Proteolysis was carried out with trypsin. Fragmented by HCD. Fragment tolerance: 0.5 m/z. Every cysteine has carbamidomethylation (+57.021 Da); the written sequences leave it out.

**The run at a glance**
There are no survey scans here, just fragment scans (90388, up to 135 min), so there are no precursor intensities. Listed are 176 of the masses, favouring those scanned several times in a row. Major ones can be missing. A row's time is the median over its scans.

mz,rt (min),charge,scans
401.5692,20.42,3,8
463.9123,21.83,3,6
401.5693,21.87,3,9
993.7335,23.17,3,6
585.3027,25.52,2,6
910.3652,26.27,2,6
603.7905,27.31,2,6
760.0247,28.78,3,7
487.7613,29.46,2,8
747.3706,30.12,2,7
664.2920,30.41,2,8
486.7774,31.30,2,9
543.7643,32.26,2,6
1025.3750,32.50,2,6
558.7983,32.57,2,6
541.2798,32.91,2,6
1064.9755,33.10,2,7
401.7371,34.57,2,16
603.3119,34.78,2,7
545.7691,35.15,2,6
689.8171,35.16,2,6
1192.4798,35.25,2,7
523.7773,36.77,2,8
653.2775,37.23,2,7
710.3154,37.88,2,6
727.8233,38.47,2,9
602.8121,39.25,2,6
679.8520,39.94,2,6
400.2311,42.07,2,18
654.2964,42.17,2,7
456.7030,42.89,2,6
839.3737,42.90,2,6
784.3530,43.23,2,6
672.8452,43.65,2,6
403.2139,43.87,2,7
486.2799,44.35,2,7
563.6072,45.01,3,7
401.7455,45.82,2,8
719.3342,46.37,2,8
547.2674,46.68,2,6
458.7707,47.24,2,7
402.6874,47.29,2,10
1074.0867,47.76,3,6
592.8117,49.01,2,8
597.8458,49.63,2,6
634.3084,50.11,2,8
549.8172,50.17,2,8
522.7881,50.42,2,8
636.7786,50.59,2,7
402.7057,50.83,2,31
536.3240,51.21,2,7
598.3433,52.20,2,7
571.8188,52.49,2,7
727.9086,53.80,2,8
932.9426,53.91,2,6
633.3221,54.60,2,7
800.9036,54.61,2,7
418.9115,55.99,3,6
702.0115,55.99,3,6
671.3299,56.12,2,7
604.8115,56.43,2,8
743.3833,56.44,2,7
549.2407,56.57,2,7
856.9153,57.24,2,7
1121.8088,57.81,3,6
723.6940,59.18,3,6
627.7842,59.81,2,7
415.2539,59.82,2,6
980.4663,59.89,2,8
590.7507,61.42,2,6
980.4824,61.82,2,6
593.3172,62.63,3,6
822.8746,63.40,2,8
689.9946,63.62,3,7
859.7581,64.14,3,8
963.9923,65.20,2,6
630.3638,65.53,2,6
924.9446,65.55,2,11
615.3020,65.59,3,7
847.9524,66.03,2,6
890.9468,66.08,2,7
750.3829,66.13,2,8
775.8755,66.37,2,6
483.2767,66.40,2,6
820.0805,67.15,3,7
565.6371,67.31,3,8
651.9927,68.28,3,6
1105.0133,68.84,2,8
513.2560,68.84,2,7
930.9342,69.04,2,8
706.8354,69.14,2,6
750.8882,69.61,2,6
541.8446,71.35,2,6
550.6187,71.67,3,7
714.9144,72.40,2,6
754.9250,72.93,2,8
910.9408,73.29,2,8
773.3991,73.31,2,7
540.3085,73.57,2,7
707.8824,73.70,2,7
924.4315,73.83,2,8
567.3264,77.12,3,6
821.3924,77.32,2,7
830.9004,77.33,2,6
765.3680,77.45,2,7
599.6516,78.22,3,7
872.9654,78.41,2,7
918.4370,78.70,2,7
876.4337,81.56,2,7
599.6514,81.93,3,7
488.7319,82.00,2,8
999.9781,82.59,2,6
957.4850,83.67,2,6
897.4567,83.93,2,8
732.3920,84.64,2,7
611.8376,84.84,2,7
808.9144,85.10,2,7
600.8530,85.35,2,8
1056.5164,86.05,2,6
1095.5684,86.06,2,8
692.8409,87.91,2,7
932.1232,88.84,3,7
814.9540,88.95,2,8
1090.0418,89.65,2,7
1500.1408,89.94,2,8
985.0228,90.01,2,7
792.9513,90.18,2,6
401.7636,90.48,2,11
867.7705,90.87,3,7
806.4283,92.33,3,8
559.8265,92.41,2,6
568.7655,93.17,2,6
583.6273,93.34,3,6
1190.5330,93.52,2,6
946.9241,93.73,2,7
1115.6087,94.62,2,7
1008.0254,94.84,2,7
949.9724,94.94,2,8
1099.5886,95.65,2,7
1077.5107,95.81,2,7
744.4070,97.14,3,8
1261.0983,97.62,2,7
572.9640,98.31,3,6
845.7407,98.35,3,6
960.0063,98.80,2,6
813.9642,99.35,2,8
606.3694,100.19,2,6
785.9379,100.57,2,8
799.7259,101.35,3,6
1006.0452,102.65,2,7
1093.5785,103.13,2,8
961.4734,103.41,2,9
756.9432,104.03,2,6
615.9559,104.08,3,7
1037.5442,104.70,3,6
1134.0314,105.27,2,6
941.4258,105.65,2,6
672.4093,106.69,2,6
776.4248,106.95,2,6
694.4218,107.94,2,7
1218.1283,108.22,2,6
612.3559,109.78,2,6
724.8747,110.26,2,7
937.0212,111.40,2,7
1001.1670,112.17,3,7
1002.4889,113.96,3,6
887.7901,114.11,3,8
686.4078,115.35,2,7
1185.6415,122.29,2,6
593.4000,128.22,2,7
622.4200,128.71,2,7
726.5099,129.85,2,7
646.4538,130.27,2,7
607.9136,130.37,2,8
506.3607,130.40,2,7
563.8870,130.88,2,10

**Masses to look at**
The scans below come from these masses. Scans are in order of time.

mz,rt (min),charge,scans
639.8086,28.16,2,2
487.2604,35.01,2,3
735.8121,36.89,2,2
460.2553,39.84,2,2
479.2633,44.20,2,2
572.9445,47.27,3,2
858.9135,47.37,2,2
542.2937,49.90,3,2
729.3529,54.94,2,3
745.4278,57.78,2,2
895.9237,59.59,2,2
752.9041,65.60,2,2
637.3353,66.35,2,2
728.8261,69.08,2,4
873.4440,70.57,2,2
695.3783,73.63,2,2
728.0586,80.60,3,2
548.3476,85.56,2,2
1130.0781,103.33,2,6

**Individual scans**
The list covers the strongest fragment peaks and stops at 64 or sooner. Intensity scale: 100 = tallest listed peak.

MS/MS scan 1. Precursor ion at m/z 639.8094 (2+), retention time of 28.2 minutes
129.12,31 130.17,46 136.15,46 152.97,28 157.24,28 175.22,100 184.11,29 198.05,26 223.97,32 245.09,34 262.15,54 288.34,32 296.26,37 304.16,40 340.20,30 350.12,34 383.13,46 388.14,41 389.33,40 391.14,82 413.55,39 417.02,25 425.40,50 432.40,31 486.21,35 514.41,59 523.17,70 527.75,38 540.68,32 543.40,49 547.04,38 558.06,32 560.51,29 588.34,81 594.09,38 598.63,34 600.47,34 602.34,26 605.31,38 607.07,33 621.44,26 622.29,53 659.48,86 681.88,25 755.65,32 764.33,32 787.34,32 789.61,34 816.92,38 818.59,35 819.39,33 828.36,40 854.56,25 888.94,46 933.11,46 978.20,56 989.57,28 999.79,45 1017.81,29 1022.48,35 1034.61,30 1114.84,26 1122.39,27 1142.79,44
Matched peaks: y1-H2O+ at 157.24, y1+ at 175.22, b2-NH3+ at 245.09, b2+ at 262.15, y3+ at 389.33, b3+ at 391.14, y5+ at 588.34, b5-H2O+ at 602.34, y6+ at 659.48
Possible sequences:
1) M(ox)NETQAAQLTR (0.99)

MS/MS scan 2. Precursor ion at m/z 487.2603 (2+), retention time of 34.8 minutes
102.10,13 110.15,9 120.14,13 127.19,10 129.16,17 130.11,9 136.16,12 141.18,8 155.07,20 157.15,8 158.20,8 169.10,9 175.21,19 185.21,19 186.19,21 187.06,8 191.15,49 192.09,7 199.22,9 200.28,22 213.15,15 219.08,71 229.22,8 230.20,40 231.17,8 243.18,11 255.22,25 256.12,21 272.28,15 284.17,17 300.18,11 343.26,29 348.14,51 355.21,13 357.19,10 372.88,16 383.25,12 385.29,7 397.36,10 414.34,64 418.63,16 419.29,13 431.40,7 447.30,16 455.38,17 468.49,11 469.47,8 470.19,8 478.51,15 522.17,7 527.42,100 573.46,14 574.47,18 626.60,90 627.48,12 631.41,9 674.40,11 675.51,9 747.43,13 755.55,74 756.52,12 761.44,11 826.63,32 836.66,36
Matched peaks: a1+ at 120.14, y1-H2O+ at 157.15, y1+ at 175.21, a2+ at 191.15, b2+ at 219.08, y2-NH3+ at 255.22, y2+ at 272.28, y3+ at 343.26, b3+ at 348.14, y4+ at 414.34, a4+ at 419.29, b4+ at 447.30, parent-H2O++ at 478.51, y5+ at 527.42, y6+ at 626.60, y6+ iso1 at 627.48, b6+ at 631.41, y7+ at 755.55, y7+ iso1 at 756.52, y8+ at 826.63
Possible sequences:
1) M(ox)AEVLAAPR (0.99)

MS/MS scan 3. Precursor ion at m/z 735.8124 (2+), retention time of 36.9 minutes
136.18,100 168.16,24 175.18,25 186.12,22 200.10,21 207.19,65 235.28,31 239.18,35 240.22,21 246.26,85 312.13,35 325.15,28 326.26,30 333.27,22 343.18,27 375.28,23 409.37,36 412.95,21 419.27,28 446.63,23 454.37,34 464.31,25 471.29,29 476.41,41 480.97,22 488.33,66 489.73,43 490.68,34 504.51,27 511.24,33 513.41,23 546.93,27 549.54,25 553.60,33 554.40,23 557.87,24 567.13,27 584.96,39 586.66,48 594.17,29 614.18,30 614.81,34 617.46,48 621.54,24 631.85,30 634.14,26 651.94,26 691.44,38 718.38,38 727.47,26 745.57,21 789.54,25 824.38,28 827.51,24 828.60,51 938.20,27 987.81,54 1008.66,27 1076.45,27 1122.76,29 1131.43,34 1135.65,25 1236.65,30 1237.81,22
Matched peaks: y1+ at 175.18, a2+ at 207.19, b2+ at 235.28, y2+ at 246.26, y3+ at 375.28, b4+ at 464.31, y4-NH3+ at 471.29, y4+ at 488.33, y8++ at 504.51, y5+ at 617.46, y6+ at 745.57, y10+ at 1236.65, y10+ iso1 at 1237.81
Possible sequences:
1) YANN(deam)DM(ox)QELEAR (0.70)
2) YAN(deam)NDM(ox)QELEAR (0.25)
The fragments leave the site open.

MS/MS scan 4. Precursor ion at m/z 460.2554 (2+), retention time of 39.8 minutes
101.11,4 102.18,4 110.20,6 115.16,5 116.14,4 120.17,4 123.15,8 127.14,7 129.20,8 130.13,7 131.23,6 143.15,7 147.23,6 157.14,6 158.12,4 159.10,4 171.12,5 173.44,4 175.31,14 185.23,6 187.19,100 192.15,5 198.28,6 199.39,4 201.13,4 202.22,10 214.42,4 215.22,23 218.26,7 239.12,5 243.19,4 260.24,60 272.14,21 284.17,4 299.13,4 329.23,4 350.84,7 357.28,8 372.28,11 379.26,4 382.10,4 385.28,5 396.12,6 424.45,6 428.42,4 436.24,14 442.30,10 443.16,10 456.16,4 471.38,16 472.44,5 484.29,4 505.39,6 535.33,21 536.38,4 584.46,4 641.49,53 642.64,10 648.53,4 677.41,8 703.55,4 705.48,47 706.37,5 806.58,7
Matched peaks: y1-H2O+ at 157.14, y1+ at 175.31, a2+ at 187.19, b2+ at 215.22, b3+ at 272.14, a4+ at 357.28, y3+ at 379.26, b4+ at 385.28, y4+ at 436.24, b5+ at 484.29, y5+ at 535.33, y5+ iso1 at 536.38, y7+ at 705.48, y7+ iso1 at 706.37
Possible sequences:
1) TLGIVGM(ox)GR (0.99)

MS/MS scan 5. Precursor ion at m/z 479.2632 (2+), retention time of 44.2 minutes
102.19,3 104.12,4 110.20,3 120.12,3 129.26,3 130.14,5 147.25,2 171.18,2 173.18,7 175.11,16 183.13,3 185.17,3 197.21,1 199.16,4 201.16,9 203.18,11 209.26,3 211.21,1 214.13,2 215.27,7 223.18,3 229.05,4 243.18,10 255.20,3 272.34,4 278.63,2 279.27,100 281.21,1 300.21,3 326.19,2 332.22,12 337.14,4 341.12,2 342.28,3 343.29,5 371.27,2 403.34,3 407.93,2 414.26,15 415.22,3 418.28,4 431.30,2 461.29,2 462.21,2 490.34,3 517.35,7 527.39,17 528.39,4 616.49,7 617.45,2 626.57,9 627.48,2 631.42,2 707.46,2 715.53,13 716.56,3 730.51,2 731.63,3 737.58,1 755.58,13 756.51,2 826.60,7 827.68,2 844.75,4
Relative to scan 2, the neutral mass is about 15.99 Da lighter. Shared peaks include scan 2's y2+, y3+, y4+, y5+, y6+, y7+ and y8+. Shifted by that mass: scan 2's b2+ to 203.18, b3+ to 332.22, b4+ to 431.30.
Matched peaks: y1+ or a2+ at 175.11, b2-H2O+ at 185.17, b2+ at 203.18, y2-NH3+ at 255.20, y2+ at 272.34, b3+ at 332.22, y3+ at 343.29, y4+ at 414.26, y4+ iso1 at 415.22, b4+ at 431.30, y5+ at 527.39, y5+ iso1 at 528.39, y6+ at 626.57, y6+ iso1 at 627.48, y7+ at 755.58, y7+ iso1 at 756.51, y8+ at 826.60, y8+ iso1 at 827.68
Possible sequences:
1) MAEVLAAPR (0.99)

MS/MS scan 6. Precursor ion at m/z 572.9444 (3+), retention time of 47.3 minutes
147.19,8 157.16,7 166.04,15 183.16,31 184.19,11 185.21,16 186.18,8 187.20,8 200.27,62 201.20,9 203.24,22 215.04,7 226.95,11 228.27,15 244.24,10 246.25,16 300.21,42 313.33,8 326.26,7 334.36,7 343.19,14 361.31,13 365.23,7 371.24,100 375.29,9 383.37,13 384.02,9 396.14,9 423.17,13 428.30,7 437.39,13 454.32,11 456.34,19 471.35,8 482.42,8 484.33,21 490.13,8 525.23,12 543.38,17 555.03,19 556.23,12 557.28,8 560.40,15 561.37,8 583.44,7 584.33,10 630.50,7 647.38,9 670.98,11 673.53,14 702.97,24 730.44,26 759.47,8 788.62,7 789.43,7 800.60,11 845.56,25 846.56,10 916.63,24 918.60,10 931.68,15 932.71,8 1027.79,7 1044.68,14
Matched peaks: y1+ at 147.19, b2-NH3+ at 183.16, b2+ at 200.27, y2+ at 246.25, b3+ at 313.33, y3+ at 383.37, y4+ at 454.32, b5+ at 471.35, y5+ at 583.44, b7+ at 673.53, y13++ at 702.97, y6+ at 730.44, y14++ at 759.47, y7+ at 845.56, y7+ iso1 at 846.56, y8+ at 916.63, y9+ at 1044.68
Possible sequences:
1) AQLTGSDQADFEAHVK (0.99)

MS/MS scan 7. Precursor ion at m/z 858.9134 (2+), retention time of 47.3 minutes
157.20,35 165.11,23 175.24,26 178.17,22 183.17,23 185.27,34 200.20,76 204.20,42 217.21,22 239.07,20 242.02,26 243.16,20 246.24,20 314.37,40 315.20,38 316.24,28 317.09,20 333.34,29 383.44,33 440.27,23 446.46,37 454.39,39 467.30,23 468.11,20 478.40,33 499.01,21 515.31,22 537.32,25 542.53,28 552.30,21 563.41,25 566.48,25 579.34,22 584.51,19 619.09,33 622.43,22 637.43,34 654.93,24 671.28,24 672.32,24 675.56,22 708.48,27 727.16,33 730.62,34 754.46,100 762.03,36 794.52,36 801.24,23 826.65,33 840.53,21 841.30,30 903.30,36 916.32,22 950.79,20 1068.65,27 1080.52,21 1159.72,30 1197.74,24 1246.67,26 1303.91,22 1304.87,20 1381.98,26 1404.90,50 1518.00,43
The same neutral mass as scan 6, in a different charge state and at about the same time. The peaks in common include scan 6's b2+, y2+, y3+, y4+ and y6+.
Matched peaks: b2-NH3+ at 183.17, b2+ at 200.20, y2+ at 246.24, y3+ at 383.44, y4+ at 454.39, y5-NH3+ at 566.48, y6+ at 730.62, y10+ at 1159.72, y11+ or b12-NH3+ at 1246.67, y12+ at 1303.91, y12+ iso1 at 1304.87, y13+ at 1404.90, y14+ at 1518.00
Possible sequences:
1) AQLTGSDQADFEAHVK (0.99)

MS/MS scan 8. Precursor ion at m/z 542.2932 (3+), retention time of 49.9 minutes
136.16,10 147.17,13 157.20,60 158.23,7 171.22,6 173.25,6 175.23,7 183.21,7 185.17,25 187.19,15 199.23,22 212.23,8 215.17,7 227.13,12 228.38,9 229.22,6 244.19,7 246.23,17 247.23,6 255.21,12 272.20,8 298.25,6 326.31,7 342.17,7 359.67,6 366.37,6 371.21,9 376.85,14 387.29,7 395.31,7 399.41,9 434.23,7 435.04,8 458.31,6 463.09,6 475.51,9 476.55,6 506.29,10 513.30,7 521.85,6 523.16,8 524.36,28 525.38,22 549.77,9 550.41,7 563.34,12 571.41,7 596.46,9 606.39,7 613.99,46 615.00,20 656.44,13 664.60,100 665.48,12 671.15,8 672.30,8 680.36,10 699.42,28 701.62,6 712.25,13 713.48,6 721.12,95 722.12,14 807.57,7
Matched peaks: a2+ or y1-H2O+ at 157.20, y1+ at 175.23, b2+ at 185.17, y2-NH3+ at 255.21, y2+ at 272.20, b3+ at 298.25, y3+ at 371.21, y7++ at 376.85, b4+ at 399.41, y8++ at 434.23, b9-H2O++ at 506.29, y10++ at 563.34, y6+ at 596.46, y11++ at 613.99, y12++ at 664.60, y13++ at 721.12
Possible sequences:
1) ALITTEEDRAPGVPR (0.99)

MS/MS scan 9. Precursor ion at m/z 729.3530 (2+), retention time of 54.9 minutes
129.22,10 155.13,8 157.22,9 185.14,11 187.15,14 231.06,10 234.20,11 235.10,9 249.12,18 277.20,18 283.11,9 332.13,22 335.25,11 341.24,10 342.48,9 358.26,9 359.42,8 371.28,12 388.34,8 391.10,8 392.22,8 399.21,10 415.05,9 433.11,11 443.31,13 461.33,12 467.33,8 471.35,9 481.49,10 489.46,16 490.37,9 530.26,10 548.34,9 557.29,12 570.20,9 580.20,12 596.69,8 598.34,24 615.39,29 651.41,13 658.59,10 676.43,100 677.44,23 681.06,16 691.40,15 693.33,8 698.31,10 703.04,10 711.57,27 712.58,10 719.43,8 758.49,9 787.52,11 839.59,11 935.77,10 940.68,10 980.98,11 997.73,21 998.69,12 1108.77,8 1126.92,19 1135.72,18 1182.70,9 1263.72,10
Matched peaks: y1-H2O+ at 129.22, a2+ at 157.22, b2+ at 185.14, y2+ at 234.20, b3+ at 332.13, y3+ at 335.25, b4-H2O+ at 443.31, b4+ at 461.33, y6+ at 676.43, y6+ iso1 at 677.44, y7+ at 839.59, y8+ at 940.68, y9+ at 997.73, y9+ iso1 at 998.69
Possible sequences:
1) IAM(ox)EGTYPPFTSK (0.99)

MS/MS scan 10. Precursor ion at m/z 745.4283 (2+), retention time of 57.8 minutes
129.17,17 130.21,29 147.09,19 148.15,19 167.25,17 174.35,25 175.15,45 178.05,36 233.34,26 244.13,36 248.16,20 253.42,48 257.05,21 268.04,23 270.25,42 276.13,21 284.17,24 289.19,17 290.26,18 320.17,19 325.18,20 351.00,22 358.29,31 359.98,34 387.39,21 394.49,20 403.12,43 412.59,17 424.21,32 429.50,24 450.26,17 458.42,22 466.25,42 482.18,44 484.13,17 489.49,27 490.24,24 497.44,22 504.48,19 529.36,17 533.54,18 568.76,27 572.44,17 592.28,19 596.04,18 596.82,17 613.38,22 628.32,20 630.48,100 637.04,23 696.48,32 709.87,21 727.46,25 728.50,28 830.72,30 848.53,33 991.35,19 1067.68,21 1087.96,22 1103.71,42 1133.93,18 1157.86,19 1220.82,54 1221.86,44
Matched peaks: y1+ at 175.15, b2+ at 270.25, y2+ at 290.26, y3+ at 387.39, y4+ at 458.42, b5-H2O+ at 533.54, b11+ at 1103.71, y12+ at 1220.82, y12+ iso1 at 1221.86
Possible sequences:
1) IRPALEALAPAPDR (0.90)

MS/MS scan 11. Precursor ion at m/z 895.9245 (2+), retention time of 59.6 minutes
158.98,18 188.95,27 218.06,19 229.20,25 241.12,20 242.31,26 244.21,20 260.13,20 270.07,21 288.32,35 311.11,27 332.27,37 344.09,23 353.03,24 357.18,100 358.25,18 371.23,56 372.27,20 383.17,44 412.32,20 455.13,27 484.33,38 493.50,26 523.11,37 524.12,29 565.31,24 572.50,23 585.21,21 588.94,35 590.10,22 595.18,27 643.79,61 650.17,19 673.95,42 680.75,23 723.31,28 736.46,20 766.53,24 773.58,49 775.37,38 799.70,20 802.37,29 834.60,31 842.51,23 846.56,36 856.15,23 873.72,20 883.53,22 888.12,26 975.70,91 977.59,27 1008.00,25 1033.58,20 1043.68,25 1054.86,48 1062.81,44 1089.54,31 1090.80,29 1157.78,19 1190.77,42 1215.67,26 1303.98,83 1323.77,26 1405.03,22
Matched peaks: a3+ at 260.13, b3-H2O+ at 270.07, b3+ at 288.32, y7+ at 775.37, y8+ at 846.56, y11+ at 1089.54, y12+ at 1190.77, y13+ at 1303.98, y14+ at 1405.03
Possible sequences:
1) GETVTITGDAADVEGAER (0.90)

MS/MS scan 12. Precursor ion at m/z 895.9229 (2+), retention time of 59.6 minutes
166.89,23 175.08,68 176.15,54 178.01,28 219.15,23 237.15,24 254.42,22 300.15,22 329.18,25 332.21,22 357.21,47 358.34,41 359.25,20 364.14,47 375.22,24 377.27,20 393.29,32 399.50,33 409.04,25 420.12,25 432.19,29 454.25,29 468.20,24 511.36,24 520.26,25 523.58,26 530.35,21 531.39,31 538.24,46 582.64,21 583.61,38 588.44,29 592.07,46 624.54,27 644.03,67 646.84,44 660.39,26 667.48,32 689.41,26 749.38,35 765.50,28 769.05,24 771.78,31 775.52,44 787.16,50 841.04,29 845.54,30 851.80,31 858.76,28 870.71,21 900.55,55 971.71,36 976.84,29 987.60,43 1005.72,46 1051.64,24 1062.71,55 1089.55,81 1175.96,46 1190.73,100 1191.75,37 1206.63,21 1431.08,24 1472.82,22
The same precursor as scan 11 and at about the same time. Recurring here: scan 11's y7+, y11+ and y12+.
Matched peaks: y1+ at 175.08, y3+ at 375.22, y4+ at 432.19, y6+ at 660.39, y7+ at 775.52, y11+ at 1089.55, y12+ at 1190.73, y12+ iso1 at 1191.75
Possible sequences:
1) GETVTITGDAADVEGAER (0.90)

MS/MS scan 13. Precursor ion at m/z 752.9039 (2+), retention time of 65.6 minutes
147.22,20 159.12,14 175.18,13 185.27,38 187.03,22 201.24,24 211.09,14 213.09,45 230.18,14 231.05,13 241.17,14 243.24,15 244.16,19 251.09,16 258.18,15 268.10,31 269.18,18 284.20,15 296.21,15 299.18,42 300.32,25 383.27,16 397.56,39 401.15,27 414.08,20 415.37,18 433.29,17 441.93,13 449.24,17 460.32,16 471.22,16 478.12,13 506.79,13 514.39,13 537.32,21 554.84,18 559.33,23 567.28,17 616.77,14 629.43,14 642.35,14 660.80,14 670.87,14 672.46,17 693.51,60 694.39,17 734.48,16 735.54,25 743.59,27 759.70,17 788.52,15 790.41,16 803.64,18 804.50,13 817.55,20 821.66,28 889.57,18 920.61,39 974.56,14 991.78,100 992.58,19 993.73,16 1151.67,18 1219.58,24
Matched peaks: y1+ at 147.22, b2+ at 185.27, b4+ at 415.37, b5+ at 514.39, y7+ at 693.51, y7+ iso1 at 694.39, y8+ at 821.66, y9+ at 920.61, y10+ at 991.78
Possible sequences:
1) LATEVAVQGGADFVK (0.99)

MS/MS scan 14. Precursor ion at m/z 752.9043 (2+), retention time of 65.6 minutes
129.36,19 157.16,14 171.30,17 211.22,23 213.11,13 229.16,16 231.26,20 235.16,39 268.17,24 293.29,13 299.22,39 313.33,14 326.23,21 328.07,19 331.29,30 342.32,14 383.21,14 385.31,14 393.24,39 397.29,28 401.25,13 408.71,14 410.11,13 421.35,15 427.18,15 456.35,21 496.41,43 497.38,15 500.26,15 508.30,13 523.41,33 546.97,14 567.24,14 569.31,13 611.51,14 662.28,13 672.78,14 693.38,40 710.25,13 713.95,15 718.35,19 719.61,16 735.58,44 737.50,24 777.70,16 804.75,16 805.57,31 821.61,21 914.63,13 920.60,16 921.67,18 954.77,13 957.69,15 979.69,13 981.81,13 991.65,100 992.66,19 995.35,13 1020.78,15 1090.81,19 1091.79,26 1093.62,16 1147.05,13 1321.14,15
Same precursor as scan 13 and at about the same time. The peaks in common include that scan's y7+, y8+, y9+ and y10+.
Matched peaks: a2+ at 157.16, b3-H2O+ at 268.17, y3+ at 393.24, b4-H2O+ at 397.29, b5-H2O+ or y10++ at 496.41, y4+ at 508.30, y7+ at 693.38, y8+ at 821.61, y9+ at 920.60, b11-H2O+ at 979.69, y10+ at 991.65, y10+ iso1 at 992.66, y11+ at 1090.81
Possible sequences:
1) LATEVAVQGGADFVK (0.99)

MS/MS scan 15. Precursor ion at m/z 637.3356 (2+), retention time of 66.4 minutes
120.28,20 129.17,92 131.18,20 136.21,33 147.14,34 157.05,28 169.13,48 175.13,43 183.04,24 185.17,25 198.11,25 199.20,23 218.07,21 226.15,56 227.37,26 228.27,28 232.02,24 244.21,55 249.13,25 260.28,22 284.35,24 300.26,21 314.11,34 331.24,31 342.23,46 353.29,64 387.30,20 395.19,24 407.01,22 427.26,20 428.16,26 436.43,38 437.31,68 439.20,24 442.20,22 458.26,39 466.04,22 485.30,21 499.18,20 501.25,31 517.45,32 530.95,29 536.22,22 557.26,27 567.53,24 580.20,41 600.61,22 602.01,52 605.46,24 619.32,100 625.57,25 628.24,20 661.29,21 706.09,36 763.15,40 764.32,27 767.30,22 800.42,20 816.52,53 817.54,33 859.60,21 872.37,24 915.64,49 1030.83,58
Matched peaks: y1-H2O+ at 129.17, y1+ at 147.14, b2-H2O+ at 226.15, b2+ at 244.21, y2+ at 260.28, a3+ or y3+ at 331.24, b3-NH3+ at 342.23, b4+ at 458.26, y11++ at 580.20, y8+ at 816.52, y8+ iso1 at 817.54, b8+ at 872.37, y9+ at 915.64
Possible sequences:
1) DKDVDDALAALK (0.99)

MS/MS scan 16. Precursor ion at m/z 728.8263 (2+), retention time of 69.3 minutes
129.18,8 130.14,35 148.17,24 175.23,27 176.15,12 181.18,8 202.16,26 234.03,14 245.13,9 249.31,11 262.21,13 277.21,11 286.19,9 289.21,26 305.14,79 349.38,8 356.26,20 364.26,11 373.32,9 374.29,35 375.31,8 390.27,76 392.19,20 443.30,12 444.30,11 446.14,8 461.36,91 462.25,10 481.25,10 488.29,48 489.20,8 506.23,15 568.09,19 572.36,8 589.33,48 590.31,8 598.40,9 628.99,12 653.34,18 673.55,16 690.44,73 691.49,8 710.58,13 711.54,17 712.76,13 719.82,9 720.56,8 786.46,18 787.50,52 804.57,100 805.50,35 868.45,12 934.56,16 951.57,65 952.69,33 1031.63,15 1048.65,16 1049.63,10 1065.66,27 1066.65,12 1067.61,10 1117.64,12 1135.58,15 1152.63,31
Matched peaks: a1+ at 148.17, y1+ at 175.23, b1+ at 176.15, a2+ at 277.21, y2+ at 289.21, b2+ at 305.14, a3+ at 364.26, b3-H2O+ at 374.29, b3-H2O+ iso1 at 375.31, y3+ at 390.27, b3+ at 392.19, y4-H2O+ at 443.30, y4+ at 461.36, y4+ iso1 at 462.25, b4-H2O+ at 488.29, b4+ at 506.23, y5-NH3+ at 572.36, y5+ at 589.33, y5+ iso1 at 590.31, b5+ at 653.34, y6+ at 690.44, y6+ iso1 at 691.49, parent-H2O++ at 719.82, y7-H2O+ at 786.46, y7+ at 804.57, y7+ iso1 at 805.50, b7+ at 868.45, y8-NH3+ at 934.56, y8+ at 951.57, y8+ iso1 at 952.69, y9+ at 1065.66, y9+ iso1 at 1066.65, y10-NH3+ at 1135.58, y10+ at 1152.63
Possible sequences:
1) (fo)-FESNFNTQATNR (0.90)

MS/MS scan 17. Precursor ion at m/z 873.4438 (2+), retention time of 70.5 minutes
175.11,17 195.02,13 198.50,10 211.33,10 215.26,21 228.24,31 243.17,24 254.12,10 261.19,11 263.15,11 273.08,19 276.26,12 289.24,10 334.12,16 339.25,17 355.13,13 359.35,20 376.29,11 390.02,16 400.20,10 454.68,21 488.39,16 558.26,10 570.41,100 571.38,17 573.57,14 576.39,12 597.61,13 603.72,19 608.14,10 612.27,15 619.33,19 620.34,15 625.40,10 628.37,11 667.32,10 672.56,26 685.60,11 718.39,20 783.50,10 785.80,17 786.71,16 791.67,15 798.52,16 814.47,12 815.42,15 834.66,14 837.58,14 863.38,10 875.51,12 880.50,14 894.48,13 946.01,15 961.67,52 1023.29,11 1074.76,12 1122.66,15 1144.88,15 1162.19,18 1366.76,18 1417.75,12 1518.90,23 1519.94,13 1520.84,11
Matched peaks: y1+ at 175.11, b2+ at 228.24, y2+ at 289.24, y5+ at 570.41, y5+ iso1 at 571.38, y6+ at 685.60, y7+ at 798.52, y8+ at 961.67, y9+ at 1074.76, y14+ at 1518.90, y14+ iso1 at 1519.94
Possible sequences:
1) VQGSDGQLYLDPALNR (0.99)

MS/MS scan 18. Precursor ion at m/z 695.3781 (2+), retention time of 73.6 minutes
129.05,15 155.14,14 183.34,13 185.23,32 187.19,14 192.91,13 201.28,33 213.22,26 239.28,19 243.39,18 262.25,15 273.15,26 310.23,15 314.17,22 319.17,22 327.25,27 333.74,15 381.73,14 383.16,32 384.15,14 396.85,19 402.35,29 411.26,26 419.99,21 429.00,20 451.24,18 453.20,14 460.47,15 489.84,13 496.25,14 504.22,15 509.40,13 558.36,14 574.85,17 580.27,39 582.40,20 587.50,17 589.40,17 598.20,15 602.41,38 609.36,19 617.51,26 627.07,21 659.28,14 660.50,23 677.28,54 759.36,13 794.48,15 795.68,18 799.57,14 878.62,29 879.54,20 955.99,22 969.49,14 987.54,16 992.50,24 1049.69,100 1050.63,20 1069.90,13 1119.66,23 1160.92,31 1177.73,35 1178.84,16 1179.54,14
Matched peaks: a2+ at 185.23, b2+ at 213.22, y3+ at 402.35, y11++ at 589.40, y5+ at 602.41, y7+ at 878.62, y7+ iso1 at 879.54, y9+ at 992.50, y10+ at 1049.69, y10+ iso1 at 1050.63, y11+ at 1177.73, y11+ iso1 at 1178.84
Possible sequences:
1) VLQGGGFESLNLR (0.99)

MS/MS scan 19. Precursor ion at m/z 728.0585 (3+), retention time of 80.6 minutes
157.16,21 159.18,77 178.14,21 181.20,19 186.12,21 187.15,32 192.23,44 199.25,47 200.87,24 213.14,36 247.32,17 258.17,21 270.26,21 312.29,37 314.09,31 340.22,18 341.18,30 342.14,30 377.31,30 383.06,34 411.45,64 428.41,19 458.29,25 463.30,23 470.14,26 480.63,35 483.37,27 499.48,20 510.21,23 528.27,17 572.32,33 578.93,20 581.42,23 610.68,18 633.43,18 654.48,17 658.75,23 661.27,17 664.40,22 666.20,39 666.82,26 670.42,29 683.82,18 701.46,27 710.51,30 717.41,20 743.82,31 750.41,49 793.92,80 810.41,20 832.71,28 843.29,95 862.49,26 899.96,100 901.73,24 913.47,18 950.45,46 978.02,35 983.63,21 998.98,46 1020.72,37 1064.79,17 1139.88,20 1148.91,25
Matched peaks: a2+ at 159.18, b2+ at 187.15, y2-NH3+ at 258.17, y9++ or y4-H2O+ at 510.21, y4+ at 528.27, y10++ at 578.93, y19+++ at 666.20, y16++ at 843.29, y17++ at 899.96, y18++ at 950.45, y19++ at 998.98
Possible sequences:
1) SVPTLVSGDVAHSLSGFRPQK (0.90)

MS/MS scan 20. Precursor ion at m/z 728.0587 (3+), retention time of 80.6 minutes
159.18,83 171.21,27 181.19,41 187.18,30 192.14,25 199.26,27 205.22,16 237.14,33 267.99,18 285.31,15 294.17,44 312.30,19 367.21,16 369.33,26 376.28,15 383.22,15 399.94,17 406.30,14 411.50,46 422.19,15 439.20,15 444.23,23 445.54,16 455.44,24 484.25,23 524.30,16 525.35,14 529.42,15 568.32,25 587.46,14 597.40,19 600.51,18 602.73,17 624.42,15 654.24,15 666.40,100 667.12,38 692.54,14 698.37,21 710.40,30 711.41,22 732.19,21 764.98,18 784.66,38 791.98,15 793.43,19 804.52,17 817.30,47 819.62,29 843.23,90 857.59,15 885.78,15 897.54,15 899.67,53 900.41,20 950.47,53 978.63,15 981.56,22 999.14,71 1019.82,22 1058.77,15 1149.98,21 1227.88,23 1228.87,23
The same precursor as scan 19 and at about the same time. Recurring here: scan 19's b2+, y16++, y17++, y18++ and y19+++.
Matched peaks: a2+ at 159.18, b2+ at 187.18, b6+ at 597.40, y19+++ at 666.40, y15-H2O++ at 784.66, y15++ at 793.43, y7+ at 819.62, y16++ at 843.23, y17++ at 899.67, y18++ at 950.47, y9+ at 1019.82, y11+ at 1227.88
Possible sequences:
1) SVPTLVSGDVAHSLSGFRPQK (0.90)

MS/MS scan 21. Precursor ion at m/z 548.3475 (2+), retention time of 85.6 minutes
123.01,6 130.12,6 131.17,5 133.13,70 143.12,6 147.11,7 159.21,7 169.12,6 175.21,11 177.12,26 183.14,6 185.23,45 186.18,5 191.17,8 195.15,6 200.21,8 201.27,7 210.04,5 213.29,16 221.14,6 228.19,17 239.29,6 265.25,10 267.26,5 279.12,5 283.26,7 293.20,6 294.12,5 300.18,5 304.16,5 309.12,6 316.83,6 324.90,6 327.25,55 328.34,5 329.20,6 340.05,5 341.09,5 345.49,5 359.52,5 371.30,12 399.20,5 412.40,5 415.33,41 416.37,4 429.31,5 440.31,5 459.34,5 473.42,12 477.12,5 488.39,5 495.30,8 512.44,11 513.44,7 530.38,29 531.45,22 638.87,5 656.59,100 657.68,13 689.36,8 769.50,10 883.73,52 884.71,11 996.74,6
Matched peaks: y1+ at 175.21, a2+ at 185.23, b2-H2O+ at 195.15, b2+ at 213.29, b3+ at 327.25, a4+ at 412.40, b4+ at 440.31, y4+ at 488.39, y6+ at 656.59, y6+ iso1 at 657.68, y7+ at 769.50, y8+ at 883.73, y8+ iso1 at 884.71, y9+ at 996.74
Possible sequences:
1) VINLPALSLR (0.99)

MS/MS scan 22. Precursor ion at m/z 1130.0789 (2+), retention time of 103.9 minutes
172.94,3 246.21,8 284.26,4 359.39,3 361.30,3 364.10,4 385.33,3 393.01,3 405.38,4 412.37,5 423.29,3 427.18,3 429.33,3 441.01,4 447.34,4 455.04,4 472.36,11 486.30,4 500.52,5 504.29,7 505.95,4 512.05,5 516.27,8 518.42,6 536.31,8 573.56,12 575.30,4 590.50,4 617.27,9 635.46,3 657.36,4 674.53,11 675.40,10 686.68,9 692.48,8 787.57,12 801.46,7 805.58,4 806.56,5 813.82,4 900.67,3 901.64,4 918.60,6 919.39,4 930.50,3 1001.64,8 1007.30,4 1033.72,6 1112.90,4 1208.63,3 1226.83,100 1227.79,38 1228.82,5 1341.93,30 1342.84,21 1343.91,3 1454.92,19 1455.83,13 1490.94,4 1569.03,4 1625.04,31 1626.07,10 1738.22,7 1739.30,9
Matched peaks: y2+ at 246.21, b4+ at 359.39, y4+ at 472.36, b5-H2O+ at 504.29, y5+ at 573.56, b6+ at 635.46, b7-H2O+ at 674.53, y6+ at 686.68, b7+ at 692.48, b8-H2O+ at 787.57, y7+ at 801.46, b8+ at 805.58, b9-H2O+ at 900.67, b9+ at 918.60, y8+ at 930.50, y9+ at 1001.64, b10+ at 1033.72, y11+ at 1226.83, y11+ iso1 at 1227.79, y12+ at 1341.93, y12+ iso1 at 1342.84, y13+ at 1454.92, y13+ iso1 at 1455.83, y15+ at 1625.04, y15+ iso1 at 1626.07, y16+ at 1738.22
Possible sequences:
1) TAVSYLGLLDPQAEDITPEAR (0.99)

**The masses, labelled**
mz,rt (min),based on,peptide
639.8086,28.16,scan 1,M(ox)NETQAAQLTR
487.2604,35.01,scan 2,M(ox)AEVLAAPR
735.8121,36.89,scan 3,YANN(deam)DM(ox)QELEAR (site uncertain)
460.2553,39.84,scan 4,TLGIVGM(ox)GR
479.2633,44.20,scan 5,MAEVLAAPR
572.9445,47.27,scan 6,AQLTGSDQADFEAHVK
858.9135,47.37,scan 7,AQLTGSDQADFEAHVK
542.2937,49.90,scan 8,ALITTEEDRAPGVPR
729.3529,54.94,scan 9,IAM(ox)EGTYPPFTSK
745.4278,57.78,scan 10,IRPALEALAPAPDR
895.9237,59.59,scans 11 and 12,GETVTITGDAADVEGAER
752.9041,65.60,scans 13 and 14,LATEVAVQGGADFVK
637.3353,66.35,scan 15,DKDVDDALAALK
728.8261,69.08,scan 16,(fo)-FESNFNTQATNR
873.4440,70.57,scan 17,VQGSDGQLYLDPALNR
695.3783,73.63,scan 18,VLQGGGFESLNLR
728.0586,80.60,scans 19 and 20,SVPTLVSGDVAHSLSGFRPQK
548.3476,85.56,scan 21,VINLPALSLR
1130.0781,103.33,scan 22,TAVSYLGLLDPQAEDITPEAR